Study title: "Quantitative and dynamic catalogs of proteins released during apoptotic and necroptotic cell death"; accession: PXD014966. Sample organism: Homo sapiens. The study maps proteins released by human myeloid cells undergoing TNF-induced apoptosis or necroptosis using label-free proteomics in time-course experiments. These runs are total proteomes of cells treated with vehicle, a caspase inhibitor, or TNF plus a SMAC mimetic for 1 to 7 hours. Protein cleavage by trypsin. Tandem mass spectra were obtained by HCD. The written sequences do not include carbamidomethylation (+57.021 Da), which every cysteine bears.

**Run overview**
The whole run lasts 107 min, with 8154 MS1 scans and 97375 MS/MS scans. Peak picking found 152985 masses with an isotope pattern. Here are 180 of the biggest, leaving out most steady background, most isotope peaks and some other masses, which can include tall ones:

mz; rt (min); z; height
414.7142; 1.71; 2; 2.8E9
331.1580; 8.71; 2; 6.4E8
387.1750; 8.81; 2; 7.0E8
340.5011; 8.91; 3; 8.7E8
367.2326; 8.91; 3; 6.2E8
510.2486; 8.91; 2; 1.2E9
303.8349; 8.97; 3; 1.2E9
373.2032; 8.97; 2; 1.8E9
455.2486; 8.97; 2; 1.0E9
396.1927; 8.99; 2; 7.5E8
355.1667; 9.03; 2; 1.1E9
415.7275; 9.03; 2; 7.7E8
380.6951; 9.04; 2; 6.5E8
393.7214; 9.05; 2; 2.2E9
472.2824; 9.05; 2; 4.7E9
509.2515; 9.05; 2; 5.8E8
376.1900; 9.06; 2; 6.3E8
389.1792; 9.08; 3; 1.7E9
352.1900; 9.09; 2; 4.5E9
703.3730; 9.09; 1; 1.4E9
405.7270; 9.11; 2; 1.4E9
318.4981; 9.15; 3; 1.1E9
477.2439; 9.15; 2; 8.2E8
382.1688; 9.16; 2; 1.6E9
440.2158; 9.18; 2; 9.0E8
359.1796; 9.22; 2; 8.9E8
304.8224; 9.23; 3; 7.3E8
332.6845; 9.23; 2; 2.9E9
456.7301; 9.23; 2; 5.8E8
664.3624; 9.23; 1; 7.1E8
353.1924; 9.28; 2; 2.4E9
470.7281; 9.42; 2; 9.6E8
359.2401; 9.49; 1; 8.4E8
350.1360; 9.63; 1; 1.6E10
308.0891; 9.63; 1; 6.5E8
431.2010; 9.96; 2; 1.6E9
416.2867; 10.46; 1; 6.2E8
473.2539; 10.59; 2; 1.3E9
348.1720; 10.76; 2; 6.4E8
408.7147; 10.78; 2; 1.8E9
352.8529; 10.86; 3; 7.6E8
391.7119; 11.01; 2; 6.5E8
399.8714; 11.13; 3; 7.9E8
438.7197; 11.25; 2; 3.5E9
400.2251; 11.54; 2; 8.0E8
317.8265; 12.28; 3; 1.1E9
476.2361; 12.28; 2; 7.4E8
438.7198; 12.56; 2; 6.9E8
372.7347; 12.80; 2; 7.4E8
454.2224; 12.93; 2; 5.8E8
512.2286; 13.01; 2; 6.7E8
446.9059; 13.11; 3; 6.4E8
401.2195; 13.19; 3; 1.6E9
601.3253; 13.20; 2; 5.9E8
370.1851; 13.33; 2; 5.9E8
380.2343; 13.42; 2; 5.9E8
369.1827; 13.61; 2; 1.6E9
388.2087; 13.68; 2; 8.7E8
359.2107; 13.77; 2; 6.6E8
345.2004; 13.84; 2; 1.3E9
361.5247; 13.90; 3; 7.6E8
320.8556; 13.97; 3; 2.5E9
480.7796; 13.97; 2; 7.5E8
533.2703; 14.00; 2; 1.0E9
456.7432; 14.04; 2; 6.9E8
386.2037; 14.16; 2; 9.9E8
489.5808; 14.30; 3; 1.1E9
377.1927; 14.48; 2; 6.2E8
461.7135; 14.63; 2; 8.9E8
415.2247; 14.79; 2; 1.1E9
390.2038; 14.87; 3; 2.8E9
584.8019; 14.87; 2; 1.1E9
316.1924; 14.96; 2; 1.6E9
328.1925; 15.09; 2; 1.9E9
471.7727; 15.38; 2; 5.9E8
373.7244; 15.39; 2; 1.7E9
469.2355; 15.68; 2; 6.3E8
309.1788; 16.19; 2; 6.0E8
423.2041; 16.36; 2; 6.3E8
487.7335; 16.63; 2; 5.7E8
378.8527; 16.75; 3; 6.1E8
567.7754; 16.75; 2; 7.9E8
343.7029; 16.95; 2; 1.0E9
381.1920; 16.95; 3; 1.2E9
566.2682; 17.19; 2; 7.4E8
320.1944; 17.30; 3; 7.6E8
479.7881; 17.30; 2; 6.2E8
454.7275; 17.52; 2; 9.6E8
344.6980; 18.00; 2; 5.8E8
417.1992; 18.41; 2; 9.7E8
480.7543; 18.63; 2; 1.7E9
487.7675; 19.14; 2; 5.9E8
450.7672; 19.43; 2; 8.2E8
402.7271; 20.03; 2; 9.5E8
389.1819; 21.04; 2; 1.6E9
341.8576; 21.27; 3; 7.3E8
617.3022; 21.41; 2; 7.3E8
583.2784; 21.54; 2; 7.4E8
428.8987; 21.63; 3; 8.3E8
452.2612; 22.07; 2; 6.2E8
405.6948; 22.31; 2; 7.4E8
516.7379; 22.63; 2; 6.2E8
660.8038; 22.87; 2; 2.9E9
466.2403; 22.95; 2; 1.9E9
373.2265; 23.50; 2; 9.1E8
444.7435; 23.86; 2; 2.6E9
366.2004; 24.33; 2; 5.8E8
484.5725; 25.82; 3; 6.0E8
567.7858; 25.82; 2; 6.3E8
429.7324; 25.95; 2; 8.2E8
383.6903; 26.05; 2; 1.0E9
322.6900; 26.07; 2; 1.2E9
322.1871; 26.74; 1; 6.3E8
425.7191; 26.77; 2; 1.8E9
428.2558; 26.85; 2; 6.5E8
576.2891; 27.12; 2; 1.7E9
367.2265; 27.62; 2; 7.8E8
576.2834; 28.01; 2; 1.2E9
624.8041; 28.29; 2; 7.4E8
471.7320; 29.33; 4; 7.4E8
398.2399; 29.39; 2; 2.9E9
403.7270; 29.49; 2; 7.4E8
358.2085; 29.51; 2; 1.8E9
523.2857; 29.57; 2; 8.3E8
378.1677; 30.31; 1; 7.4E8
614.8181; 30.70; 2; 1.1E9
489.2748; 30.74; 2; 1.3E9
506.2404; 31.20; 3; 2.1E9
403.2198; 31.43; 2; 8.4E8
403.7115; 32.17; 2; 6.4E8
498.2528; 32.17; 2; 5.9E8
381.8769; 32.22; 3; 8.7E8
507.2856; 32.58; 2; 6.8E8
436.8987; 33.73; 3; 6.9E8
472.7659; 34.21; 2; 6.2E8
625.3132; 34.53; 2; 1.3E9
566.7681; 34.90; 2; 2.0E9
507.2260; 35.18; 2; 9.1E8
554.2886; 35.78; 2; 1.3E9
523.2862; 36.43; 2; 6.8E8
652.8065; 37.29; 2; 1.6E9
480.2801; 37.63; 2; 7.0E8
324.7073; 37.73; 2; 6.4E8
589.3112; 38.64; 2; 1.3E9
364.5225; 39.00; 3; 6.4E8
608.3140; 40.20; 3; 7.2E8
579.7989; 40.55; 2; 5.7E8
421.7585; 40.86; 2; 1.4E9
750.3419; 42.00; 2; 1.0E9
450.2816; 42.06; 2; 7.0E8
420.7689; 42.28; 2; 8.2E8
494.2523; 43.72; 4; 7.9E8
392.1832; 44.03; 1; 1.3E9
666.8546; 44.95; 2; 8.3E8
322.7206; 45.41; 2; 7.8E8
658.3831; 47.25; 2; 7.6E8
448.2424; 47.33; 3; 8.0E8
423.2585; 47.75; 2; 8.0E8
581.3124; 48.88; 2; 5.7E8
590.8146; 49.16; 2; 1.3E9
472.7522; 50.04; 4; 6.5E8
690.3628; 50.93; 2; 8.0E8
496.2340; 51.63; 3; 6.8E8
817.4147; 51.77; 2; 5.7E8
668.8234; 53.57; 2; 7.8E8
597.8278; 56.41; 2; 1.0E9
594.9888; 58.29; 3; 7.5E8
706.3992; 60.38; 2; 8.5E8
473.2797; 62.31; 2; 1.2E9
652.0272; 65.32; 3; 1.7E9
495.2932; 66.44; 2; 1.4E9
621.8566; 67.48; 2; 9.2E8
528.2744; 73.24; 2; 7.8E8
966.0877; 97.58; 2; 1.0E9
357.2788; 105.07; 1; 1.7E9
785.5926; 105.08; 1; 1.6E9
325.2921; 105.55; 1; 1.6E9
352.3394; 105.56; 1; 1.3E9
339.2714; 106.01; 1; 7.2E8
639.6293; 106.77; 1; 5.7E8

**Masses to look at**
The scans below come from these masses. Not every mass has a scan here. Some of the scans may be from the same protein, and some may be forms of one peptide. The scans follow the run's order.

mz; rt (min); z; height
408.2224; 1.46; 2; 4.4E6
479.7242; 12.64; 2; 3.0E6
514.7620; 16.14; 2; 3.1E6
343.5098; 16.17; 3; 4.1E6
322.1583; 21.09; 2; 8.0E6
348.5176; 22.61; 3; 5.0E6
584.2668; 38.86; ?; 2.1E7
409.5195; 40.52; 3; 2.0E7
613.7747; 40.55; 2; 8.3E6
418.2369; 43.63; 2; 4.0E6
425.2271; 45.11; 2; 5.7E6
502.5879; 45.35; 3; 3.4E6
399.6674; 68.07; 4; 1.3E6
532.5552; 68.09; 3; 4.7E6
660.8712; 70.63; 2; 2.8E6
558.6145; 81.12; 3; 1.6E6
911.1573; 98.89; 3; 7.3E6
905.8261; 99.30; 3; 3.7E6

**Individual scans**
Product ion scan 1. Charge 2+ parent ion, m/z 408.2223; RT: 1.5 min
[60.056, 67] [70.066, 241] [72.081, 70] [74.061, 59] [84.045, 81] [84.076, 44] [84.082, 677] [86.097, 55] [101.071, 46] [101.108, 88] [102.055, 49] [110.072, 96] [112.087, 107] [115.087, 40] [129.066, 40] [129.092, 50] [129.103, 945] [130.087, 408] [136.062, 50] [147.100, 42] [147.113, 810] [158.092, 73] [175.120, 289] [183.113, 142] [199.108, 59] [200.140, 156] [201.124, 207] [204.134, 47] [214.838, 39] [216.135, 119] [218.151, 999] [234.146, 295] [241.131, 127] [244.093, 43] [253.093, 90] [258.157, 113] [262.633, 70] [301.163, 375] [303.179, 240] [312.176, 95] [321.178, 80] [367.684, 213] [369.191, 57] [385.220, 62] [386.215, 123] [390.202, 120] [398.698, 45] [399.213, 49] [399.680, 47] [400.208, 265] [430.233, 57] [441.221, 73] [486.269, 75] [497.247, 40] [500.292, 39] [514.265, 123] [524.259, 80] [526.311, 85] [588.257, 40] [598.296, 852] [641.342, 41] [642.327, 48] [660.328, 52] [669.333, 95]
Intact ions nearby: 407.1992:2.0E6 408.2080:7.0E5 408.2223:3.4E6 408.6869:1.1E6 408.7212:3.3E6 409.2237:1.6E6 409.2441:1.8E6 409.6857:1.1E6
Peptide: TRQPDAK (probable)
From: DNA replication licensing factor MCM3 (MCM3, P25205)
Fragment annotation: 70.066 immonium P; 74.061 a1; 84.045 immonium Q-NH3; 84.082 immonium K-NH3; 101.071 immonium Q; 101.108 immonium K; 112.087 immonium R-NH3; 129.103 y1-H2O; 130.087 y1-NH3; 147.113 y1; 200.140 y2-H2O; 201.124 y2-NH3; 218.151 y2; 241.131 b2-NH3; 258.157 b2; 369.191 b3-NH3; 386.215 b3; 430.233 y4; 497.247 internal RQPD; 598.296 b5; 641.342 a6; 669.333 b6

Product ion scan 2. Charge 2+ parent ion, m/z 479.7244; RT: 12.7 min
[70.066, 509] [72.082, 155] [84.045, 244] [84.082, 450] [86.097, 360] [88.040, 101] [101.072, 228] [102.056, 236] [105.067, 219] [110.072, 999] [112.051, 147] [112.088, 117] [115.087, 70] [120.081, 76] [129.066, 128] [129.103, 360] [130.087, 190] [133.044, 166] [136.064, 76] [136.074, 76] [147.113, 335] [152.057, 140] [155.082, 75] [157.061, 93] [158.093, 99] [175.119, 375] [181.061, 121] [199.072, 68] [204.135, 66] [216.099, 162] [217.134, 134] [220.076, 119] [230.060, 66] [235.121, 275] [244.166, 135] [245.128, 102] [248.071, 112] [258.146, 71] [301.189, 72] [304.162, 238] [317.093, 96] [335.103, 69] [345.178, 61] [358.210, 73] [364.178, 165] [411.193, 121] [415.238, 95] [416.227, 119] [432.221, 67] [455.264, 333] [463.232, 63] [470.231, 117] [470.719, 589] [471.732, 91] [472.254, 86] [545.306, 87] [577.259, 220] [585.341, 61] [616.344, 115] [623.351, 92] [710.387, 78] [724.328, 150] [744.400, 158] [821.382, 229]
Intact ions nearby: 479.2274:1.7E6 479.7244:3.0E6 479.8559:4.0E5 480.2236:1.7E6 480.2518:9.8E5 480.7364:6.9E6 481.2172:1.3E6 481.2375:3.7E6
Peptide: HPFSGEER (favoured)
From: A-kinase anchor protein 13 (AKAP13, Q12802), if the peptide is right
Fragment annotation: 70.066 immonium P; 84.045 immonium E-H2O; 102.056 immonium E; 110.072 immonium H; 112.088 immonium R-NH3; 120.081 immonium F; 158.093 y1-NH3; 175.119 y1; 235.121 b2; 304.162 y2; 364.178 b3-H2O; 411.193 y7++; 470.719 parent-H2O++; 577.259 y5; 724.328 y6; 821.382 y7

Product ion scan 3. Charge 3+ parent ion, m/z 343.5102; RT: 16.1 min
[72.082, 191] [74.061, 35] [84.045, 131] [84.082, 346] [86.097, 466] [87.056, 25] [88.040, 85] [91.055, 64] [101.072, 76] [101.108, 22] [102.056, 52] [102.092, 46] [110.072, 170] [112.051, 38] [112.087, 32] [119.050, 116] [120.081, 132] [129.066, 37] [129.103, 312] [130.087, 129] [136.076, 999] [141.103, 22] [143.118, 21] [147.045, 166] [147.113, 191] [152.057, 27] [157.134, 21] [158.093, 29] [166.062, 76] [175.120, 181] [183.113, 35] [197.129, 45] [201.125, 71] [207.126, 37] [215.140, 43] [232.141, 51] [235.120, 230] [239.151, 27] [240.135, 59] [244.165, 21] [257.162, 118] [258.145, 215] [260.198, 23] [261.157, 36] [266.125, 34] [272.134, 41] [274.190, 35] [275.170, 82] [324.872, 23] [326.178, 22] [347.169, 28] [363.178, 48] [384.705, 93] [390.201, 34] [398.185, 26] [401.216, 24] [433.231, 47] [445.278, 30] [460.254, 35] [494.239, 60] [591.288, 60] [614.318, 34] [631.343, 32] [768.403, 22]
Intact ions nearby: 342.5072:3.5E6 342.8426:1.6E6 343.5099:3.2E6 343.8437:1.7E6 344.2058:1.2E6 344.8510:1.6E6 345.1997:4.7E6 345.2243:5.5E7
Peptide: YPHQLDQK (secure)
From: Tubulin-specific chaperone E (TBCE, Q15813)
Fragment annotation: 74.061 y1++; 84.045 immonium Q-NH3; 84.082 immonium K-NH3; 86.097 immonium L/I; 88.040 immonium D; 101.072 immonium Q; 101.108 immonium K; 110.072 immonium H; 129.103 y1-H2O; 130.087 y1-NH3; 136.076 immonium Y; 147.113 y1; 207.126 internal PH-CO; 235.120 internal PH; 257.162 y2-H2O; 258.145 y2-NH3; 266.125 internal HQ; 275.170 y2; 363.178 internal PHQ; 384.705 y6++; 390.201 y3; 398.185 b3; 433.231 y7++; 494.239 internal HQLD; 591.288 internal PHQLD; 614.318 y5-NH3; 631.343 y5; 768.403 y6

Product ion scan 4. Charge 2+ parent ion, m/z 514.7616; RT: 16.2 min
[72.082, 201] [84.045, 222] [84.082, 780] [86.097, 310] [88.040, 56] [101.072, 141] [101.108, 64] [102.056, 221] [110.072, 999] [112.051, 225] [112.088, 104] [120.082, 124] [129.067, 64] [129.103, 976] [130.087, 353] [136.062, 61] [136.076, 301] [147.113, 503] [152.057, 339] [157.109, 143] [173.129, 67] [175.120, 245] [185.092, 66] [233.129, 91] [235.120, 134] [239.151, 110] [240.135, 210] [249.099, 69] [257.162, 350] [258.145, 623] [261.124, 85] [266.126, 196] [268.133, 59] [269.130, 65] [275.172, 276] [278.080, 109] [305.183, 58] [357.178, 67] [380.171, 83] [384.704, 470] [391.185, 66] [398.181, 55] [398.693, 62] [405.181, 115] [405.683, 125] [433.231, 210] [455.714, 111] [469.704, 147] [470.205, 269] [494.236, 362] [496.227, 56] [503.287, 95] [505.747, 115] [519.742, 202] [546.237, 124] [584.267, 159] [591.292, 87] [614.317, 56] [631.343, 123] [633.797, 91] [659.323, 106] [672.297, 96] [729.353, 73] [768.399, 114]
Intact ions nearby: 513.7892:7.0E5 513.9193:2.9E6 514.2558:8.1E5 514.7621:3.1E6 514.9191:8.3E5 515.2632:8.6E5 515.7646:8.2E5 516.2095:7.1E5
Same neutral mass as scan 3, in a different charge state and at about the same time. Recurring here: that scan's b3, y1, y2, y5, y6, y6++ and y7++.
Peptide: YPHQLDQK (secure)
From: Tubulin-specific chaperone E (TBCE, Q15813)
Fragment annotation: 84.045 immonium Q-NH3; 84.082 immonium K-NH3; 86.097 immonium L/I; 88.040 immonium D; 101.072 immonium Q; 101.108 immonium K; 110.072 immonium H; 129.103 y1-H2O; 130.087 y1-NH3; 136.076 immonium Y; 147.113 y1; 233.129 a2; 257.162 y2-H2O; 258.145 y2-NH3; 261.124 b2; 275.172 y2; 357.178 internal QLD; 380.171 b3-H2O; 384.704 y6++; 398.181 b3; 433.231 y7++; 494.236 internal HQLD; 503.287 y4; 591.292 internal PHQLD; 614.317 y5-NH3; 631.343 y5; 768.399 y6

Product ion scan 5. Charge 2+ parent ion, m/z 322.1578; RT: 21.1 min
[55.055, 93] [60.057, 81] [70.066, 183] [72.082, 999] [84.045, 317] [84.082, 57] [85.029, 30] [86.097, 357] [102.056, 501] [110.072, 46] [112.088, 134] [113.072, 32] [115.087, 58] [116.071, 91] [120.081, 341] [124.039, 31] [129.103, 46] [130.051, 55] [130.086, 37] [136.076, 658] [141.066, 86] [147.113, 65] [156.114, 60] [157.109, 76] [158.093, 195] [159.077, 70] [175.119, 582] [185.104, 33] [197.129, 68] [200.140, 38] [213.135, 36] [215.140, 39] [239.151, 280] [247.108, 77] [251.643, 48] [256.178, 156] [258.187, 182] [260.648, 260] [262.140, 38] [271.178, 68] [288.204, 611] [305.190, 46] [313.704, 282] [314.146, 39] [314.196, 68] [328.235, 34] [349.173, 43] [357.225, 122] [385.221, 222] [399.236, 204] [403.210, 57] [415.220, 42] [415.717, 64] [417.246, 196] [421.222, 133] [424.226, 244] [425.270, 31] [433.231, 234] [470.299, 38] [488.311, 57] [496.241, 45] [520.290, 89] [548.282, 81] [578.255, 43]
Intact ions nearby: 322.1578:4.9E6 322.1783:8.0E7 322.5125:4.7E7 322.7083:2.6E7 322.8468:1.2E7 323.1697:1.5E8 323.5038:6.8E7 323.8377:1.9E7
Peptide: no peptide assigned

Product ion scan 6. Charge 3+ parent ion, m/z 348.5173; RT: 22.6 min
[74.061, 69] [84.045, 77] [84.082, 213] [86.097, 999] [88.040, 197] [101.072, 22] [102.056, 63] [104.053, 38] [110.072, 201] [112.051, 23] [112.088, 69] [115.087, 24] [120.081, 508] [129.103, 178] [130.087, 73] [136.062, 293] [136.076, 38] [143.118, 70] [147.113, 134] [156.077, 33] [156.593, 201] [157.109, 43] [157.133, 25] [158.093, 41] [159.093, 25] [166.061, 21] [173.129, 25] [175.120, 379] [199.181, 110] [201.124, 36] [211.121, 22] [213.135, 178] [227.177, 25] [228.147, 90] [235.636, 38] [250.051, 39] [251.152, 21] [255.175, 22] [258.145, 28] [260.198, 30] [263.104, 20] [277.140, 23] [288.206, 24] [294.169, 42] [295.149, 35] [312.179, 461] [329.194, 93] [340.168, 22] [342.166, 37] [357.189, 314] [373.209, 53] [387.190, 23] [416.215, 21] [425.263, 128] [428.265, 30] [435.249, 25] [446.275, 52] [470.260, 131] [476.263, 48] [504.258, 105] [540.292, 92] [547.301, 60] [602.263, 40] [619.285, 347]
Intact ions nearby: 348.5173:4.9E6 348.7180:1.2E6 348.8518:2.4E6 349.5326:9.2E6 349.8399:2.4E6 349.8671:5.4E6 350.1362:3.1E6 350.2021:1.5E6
Peptide: RAEFDIHR (secure)
From: GATOR2 complex protein MIOS (MIOS, Q9NXC5)
Fragment annotation: 84.045 immonium E-H2O; 86.097 immonium L/I; 88.040 immonium D; 102.056 immonium E; 110.072 immonium H; 112.088 immonium R-NH3; 120.081 immonium F; 156.593 y2++; 157.109 y1-H2O; 158.093 y1-NH3; 175.120 y1; 211.121 b2-NH3; 213.135 y3++; 228.147 b2; 251.152 internal IH; 263.104 internal FD; 294.169 y2-H2O; 295.149 y2-NH3; 312.179 y2; 329.194 a3; 357.189 b3; 425.263 y3; 476.263 a4; 504.258 b4; 540.292 y4; 602.263 b5-NH3; 619.285 b5

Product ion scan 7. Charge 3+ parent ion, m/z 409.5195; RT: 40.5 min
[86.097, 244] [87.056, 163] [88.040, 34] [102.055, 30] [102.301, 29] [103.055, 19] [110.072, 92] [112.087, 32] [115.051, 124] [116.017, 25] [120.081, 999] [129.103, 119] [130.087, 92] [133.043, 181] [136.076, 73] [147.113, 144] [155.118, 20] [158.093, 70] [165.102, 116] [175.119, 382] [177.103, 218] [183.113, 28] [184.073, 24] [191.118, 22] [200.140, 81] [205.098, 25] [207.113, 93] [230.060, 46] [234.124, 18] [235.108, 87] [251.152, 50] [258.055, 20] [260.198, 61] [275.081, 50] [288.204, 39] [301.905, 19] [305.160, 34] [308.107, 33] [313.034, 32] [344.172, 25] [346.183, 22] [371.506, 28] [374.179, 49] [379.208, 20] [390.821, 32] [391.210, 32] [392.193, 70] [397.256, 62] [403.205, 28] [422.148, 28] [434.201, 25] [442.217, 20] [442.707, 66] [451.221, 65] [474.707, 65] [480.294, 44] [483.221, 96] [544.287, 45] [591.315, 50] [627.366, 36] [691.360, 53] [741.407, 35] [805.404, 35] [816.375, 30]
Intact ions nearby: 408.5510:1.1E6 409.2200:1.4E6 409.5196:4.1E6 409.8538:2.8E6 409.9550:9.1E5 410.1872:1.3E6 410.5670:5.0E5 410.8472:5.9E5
Peptide: GGFCNFM[Oxidation]HLK (secure)
From: Splicing factor U2AF 35 kDa subunit (U2AF1, Q01081)
Fragment annotation: 86.097 immonium L/I; 87.056 a2; 110.072 immonium H; 115.051 b2; 120.081 immonium F; 129.103 y1-H2O; 130.087 y1-NH3; 133.043 immonium C(cam); 147.113 y1; 177.103 internal GF-CO; 205.098 internal GF; 234.124 a3; 251.152 internal HL; 260.198 y2; 275.081 internal CN; 308.107 internal FC; 346.183 y5++; 371.506 y8+++; 397.256 y3; 403.205 y6++; 422.148 b4; 451.221 y7-CH4SO++; 474.707 y7-NH3++; 480.294 y4-CH4SO; 483.221 y7++; 544.287 y4; 627.366 y5-CH4SO; 691.360 y5; 741.407 y6-CH4SO; 805.404 y6

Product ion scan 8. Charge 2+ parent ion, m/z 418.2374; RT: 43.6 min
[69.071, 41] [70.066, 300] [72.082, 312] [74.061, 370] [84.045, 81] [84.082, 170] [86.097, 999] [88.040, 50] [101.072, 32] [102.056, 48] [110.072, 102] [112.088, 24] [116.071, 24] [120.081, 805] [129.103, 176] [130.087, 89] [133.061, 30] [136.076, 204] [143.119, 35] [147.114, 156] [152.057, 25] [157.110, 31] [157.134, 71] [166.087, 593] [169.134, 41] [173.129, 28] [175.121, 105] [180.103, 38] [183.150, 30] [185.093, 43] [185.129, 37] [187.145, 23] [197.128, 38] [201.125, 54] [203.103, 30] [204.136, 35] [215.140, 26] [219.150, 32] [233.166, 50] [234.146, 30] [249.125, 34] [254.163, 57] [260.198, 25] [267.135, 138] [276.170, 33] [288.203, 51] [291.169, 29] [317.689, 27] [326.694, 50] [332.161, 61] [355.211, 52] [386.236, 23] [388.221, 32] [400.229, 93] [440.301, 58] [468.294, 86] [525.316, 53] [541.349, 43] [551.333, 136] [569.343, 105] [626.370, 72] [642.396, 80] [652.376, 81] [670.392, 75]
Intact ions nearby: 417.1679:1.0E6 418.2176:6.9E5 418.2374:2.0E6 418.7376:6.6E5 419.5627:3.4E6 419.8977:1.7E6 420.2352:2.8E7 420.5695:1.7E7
Peptide: RPTLTTF (probable)
From: Leukosialin (SPN, P16150)
Fragment annotation: 70.066 immonium P; 74.061 immonium T; 86.097 immonium L/I; 112.088 immonium R-NH3; 120.081 immonium F; 166.087 y1; 185.093 internal TT-H2O; 187.145 internal TL-CO; 197.128 internal TL-H2O; 203.103 internal TT; 215.140 internal TL; 249.125 y2-H2O; 254.163 b2; 267.135 y2; 276.170 b5-H2O++; 326.694 b6-H2O++; 355.211 b3; 440.301 a4; 468.294 b4; 541.349 a5; 551.333 b5-H2O; 569.343 b5; 642.396 a6; 652.376 b6-H2O; 670.392 b6

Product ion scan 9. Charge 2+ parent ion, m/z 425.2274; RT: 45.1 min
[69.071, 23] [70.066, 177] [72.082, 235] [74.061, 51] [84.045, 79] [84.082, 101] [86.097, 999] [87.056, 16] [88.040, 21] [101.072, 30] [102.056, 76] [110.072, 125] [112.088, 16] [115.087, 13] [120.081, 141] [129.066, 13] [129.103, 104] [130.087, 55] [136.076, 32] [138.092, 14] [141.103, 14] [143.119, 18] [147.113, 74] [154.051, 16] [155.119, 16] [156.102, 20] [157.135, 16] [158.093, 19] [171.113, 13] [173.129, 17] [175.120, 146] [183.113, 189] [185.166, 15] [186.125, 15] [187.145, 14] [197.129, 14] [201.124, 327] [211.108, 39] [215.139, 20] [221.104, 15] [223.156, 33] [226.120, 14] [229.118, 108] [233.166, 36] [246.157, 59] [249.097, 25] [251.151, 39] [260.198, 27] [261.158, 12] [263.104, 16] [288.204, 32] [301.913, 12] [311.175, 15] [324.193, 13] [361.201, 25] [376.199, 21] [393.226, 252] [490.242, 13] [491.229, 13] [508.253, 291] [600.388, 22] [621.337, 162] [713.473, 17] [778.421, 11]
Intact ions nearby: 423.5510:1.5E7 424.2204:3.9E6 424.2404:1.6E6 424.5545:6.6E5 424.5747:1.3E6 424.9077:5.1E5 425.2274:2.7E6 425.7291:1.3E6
Peptide: EVIDFAR (probable)
From: Large ribosomal subunit protein mL43 (MRPL43, Q8N983)
Fragment annotation: 72.082 immonium V; 84.045 immonium E-H2O; 86.097 immonium L/I; 88.040 immonium D; 102.056 a1; 112.088 immonium R-NH3; 120.081 immonium F; 158.093 y1-NH3; 175.120 y1; 201.124 a2; 211.108 b2-H2O; 229.118 b2; 246.157 y2; 263.104 internal DF; 311.175 y5++; 324.193 b3-H2O; 376.199 y3-NH3; 393.226 y3; 490.242 y4-H2O; 491.229 y4-NH3; 508.253 y4; 621.337 y5

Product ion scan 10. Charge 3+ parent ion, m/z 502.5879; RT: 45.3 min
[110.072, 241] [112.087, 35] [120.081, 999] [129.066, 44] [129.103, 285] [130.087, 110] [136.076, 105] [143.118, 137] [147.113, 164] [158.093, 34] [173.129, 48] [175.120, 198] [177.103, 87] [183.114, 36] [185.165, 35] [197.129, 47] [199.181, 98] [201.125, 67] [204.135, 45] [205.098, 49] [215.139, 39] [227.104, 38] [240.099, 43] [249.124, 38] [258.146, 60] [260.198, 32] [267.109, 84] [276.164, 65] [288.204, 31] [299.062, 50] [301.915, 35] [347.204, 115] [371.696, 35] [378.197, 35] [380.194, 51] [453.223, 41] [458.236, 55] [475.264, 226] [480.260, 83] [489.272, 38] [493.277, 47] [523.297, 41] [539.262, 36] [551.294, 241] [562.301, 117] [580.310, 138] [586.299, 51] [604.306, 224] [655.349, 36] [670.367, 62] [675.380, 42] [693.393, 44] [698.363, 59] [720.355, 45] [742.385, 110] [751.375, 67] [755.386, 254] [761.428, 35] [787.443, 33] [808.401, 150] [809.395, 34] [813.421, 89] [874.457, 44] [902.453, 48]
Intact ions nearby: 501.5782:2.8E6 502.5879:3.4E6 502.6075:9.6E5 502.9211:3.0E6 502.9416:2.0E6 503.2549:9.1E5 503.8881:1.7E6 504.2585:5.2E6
Peptide: RPPEAFGFEQATR (secure)
From: Lysine-specific demethylase 5C (KDM5C, P41229)
Fragment annotation: 112.087 immonium R-NH3; 120.081 immonium F; 158.093 y1-NH3; 175.120 y1; 177.103 internal FG-CO; 205.098 internal FG; 227.104 internal PE; 276.164 y2; 347.204 y3; 378.197 b7++; 458.236 y4-NH3; 475.264 y4; 480.260 b4; 523.297 a5; 551.294 b5; 586.299 y5-H2O; 604.306 y5; 670.367 a6; 698.363 b6; 751.375 y6; 755.386 b7; 808.401 y7; 874.457 a8; 902.453 b8
Likely interfering peptide: HELLSLASSNHLGK (3+), giving 147.113 y1; 204.135 y2; 267.109 b2; 380.194 b3; 493.277 b4; 580.310 b5; 655.349 y6; 693.393 b6; 742.385 y7; 813.421 y8

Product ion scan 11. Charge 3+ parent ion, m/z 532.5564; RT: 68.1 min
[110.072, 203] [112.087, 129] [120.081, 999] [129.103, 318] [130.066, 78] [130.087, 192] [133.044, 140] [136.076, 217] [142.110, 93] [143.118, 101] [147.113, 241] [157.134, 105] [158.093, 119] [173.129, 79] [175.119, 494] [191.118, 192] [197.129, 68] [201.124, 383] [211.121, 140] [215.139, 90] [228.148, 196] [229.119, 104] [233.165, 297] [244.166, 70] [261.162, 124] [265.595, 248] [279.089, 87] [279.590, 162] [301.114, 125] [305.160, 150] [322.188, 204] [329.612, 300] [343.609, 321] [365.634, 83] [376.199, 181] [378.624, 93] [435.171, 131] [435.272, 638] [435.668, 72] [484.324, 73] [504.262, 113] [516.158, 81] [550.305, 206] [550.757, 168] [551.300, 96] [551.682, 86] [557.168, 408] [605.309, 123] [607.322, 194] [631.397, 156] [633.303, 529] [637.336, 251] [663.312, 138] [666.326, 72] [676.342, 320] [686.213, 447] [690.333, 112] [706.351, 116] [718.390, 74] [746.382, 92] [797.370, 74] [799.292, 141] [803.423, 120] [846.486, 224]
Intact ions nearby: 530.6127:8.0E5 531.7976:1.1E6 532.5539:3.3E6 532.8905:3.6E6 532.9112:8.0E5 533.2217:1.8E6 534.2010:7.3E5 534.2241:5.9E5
Peptide: ARFEELCSDLFR with an iron(III) ion in place of three protons (+52.911 Da); the site is not settled (probable)
From: Heat shock 70 kDa protein 1A (HSPA1A, P0DMV8) (or a close relative)
Fragment annotation: 112.087 immonium R-NH3; 120.081 immonium F; 133.044 immonium C(cam); 158.093 y1-NH3; 175.119 y1; 211.121 b2-NH3; 228.148 b2; 279.089 b4++; 305.160 y2-NH3; 322.188 y2; 343.609 b5++; 435.272 y3; 550.305 y4; 557.168 b4; 637.336 y5; 686.213 b5; 797.370 y6; 799.292 b6

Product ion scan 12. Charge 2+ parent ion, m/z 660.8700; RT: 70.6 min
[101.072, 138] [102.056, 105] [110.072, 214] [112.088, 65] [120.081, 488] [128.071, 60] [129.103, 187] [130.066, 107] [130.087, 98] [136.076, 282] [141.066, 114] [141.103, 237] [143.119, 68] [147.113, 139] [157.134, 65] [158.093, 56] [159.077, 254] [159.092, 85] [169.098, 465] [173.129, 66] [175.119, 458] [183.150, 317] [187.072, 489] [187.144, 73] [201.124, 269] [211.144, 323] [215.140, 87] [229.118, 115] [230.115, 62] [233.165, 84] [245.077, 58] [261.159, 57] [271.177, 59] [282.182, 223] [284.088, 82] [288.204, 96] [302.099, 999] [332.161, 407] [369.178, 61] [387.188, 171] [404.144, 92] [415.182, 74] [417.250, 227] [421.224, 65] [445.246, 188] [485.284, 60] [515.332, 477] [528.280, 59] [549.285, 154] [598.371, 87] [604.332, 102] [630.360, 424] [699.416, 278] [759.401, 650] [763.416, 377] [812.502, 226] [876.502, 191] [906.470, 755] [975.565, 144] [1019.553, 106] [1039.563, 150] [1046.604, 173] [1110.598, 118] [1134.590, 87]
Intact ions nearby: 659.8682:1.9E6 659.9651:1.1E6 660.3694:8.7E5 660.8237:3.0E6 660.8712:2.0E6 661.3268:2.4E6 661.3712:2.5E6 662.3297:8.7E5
Peptide: LPAYLTIQM[Oxidation]VR (secure)
From: Ubiquitin carboxyl-terminal hydrolase 14 (USP14, P54578)
Fragment annotation: 101.072 immonium Q; 112.088 immonium R-NH3; 136.076 immonium Y; 158.093 y1-NH3; 175.119 y1; 183.150 a2; 211.144 b2; 282.182 b3; 332.161 internal PAY; 417.250 a4; 421.224 y3; 445.246 b4; 485.284 y4-CH4SO; 549.285 y4; 598.371 y5-CH4SO; 604.332 y10++; 699.416 y6-CH4SO; 763.416 y6; 812.502 y7-CH4SO; 876.502 y7; 975.565 y8-CH4SO; 1039.563 y8; 1046.604 y9-CH4SO; 1110.598 y9
Likely interfering peptide: GEDLFEDGGIIR (2+), giving 187.072 b2; 288.204 y2; 302.099 b3; 415.182 b4; 515.332 y5; 630.360 y6; 759.401 y7; 906.470 y8; 1019.553 y9; 1134.590 y10

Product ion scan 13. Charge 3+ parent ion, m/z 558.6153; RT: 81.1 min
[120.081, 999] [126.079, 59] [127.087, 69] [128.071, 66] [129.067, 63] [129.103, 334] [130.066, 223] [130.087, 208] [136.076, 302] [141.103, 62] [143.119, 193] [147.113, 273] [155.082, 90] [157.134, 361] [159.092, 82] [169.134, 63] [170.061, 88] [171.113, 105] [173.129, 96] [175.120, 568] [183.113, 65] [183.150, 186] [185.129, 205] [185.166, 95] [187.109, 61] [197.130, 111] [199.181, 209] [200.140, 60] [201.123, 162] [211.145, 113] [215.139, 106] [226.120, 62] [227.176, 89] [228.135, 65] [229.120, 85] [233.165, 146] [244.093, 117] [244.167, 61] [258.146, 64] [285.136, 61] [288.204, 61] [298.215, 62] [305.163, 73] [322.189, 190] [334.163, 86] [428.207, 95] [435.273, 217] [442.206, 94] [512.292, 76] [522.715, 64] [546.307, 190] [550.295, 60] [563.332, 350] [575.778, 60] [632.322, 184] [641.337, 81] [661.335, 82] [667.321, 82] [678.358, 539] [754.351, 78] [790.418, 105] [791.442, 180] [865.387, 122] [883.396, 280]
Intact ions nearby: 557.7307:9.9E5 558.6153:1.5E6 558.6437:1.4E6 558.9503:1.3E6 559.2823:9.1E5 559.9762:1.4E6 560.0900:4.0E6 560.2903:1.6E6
Peptide: PLFHGDSEIDQLFR (secure)
From: Cyclin-dependent kinase 1 (CDK1, P06493)
Fragment annotation: 120.081 immonium F; 175.120 y1; 183.150 a2; 201.123 internal ID-CO; 211.145 b2; 229.120 internal ID; 244.093 internal DQ; 285.136 internal FH; 305.163 y2-NH3; 322.189 y2; 334.163 b6++; 435.273 y3; 442.206 b8++; 546.307 y4-NH3; 563.332 y4; 661.335 y5-NH3; 667.321 b6; 678.358 y5; 754.351 b7; 791.442 y6; 865.387 b8-H2O; 883.396 b8

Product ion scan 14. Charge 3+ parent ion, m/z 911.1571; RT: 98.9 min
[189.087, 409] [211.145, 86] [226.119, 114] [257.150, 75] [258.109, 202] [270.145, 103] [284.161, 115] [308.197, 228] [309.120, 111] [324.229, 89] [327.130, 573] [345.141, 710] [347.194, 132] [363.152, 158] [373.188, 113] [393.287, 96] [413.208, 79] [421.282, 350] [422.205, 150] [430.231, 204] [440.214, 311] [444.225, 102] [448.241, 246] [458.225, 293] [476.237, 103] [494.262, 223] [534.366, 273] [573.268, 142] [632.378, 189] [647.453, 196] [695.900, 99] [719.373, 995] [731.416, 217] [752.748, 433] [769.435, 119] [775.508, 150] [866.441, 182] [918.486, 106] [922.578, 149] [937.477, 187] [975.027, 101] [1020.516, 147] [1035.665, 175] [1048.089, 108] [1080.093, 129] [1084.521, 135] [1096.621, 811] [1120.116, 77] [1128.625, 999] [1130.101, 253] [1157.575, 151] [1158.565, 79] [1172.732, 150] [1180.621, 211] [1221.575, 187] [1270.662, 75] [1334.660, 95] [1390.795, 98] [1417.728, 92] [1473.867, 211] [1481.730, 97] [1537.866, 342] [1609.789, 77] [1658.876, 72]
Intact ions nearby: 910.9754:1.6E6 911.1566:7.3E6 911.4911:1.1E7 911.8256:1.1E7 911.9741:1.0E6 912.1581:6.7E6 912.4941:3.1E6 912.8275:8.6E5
Peptide: TSSSIPPIILLQFLHM[Oxidation]AFPQFAEK (secure)
From: Ubiquitin carboxyl-terminal hydrolase 14 (USP14, P54578)
Fragment annotation: 189.087 b2; 211.145 internal IP; 226.119 internal PQ; 258.109 b3-H2O; 308.197 internal IPP; 324.229 internal PII; 345.141 b4-H2O; 347.194 y3; 363.152 b4; 373.188 internal FPQ; 421.282 internal IPPI; 444.225 internal AFPQ; 448.241 a5; 458.225 b5-H2O; 476.237 b5; 494.262 y4; 534.366 internal PPIIL; 573.268 internal PQFAE; 647.453 internal PPIILL; 719.373 y6; 866.441 y7; 918.486 y15++; 937.477 y8; 975.027 y16++; 1020.516 y9-CH4SO; 1048.089 y18-CH4SO++; 1080.093 y18++; 1084.521 y9; 1096.621 y19-CH4SO++; 1120.116 y19-NH3++; 1128.625 y19++; 1157.575 y10-CH4SO; 1221.575 y10; 1270.662 y11-CH4SO; 1334.660 y11; 1417.728 y12-CH4SO; 1481.730 y12; 1609.789 y13; 1658.876 y14-CH4SO

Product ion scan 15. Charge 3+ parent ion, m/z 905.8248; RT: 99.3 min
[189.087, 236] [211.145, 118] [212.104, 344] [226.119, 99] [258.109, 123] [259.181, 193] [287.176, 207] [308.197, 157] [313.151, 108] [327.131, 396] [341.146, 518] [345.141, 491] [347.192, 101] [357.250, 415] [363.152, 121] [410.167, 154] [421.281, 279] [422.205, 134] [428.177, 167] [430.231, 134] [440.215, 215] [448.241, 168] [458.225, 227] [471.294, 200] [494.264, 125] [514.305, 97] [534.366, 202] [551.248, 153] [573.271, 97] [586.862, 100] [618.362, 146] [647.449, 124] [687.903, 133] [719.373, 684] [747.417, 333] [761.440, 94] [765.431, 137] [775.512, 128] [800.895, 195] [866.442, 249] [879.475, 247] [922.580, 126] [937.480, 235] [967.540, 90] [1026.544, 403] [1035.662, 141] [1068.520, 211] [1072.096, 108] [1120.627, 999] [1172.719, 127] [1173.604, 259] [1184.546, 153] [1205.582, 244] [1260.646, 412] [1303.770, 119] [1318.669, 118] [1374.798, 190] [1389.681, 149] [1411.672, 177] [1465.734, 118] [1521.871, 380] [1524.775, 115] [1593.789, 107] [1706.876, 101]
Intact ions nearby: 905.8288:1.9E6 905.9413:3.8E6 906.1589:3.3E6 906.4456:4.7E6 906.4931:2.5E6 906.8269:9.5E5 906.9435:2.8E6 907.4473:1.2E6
Compared with scan 14, the neutral mass is about 16.00 Da lighter. Shared peaks include that scan's b2, b4, y3, y4, y6, y7 and y8. Shifted by that mass: scan 14's y9 to 1068.520, y10 to 1205.582, y11 to 1318.669, y12 to 1465.734, y13 to 1593.789.
Peptide: TSSSIPPIILLQFLHMAFPQFAEK (secure)
From: Ubiquitin carboxyl-terminal hydrolase 14 (USP14, P54578)
Fragment annotation: 189.087 b2; 258.109 b3-H2O; 308.197 internal IPP; 345.141 b4-H2O; 347.192 y3; 363.152 b4; 421.281 internal IPPI; 458.225 b5-H2O; 494.264 y4; 534.366 internal PPIIL; 573.271 internal PQFAE; 647.449 internal PPIILL; 719.373 y6; 866.442 y7; 937.480 y8; 1068.520 y9; 1072.096 y18++; 1120.627 y19++; 1205.582 y10; 1318.669 y11; 1465.734 y12; 1593.789 y13; 1706.876 y14

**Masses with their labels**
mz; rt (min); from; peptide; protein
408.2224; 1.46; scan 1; TRQPDAK; MCM3
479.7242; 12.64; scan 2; HPFSGEER (uncertain); AKAP13, if the peptide is right
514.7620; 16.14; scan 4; YPHQLDQK; TBCE
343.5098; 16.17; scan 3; YPHQLDQK; TBCE
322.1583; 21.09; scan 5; unknown; -
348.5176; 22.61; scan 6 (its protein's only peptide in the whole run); RAEFDIHR; MIOS (rests on one peptide)
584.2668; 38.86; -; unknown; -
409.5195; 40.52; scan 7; GGFCNFM[Oxidation]HLK; U2AF1
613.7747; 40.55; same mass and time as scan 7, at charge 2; GGFCNFM[Oxidation]HLK; U2AF1
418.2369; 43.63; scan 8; RPTLTTF; SPN
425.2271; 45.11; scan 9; EVIDFAR; MRPL43
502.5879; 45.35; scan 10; RPPEAFGFEQATR; KDM5C
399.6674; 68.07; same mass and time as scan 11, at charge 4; ARFEELCSDLFR and an iron(III) ion in place of three protons (+52.911 Da), position not fixed by the fragments; HSPA1A (or a close relative)
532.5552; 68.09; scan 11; ARFEELCSDLFR and an iron(III) ion in place of three protons (+52.911 Da), position not fixed by the fragments; HSPA1A (or a close relative)
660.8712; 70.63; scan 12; LPAYLTIQM[Oxidation]VR; USP14
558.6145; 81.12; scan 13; PLFHGDSEIDQLFR; CDK1
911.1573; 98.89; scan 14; TSSSIPPIILLQFLHM[Oxidation]AFPQFAEK; USP14
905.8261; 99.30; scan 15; TSSSIPPIILLQFLHMAFPQFAEK; USP14

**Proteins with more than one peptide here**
- Scans 12, 14 and 15: 2 peptides of Ubiquitin carboxyl-terminal hydrolase 14 (USP14, P54578). These scans cover residues 166-189 and 320-330 of its 494 residues.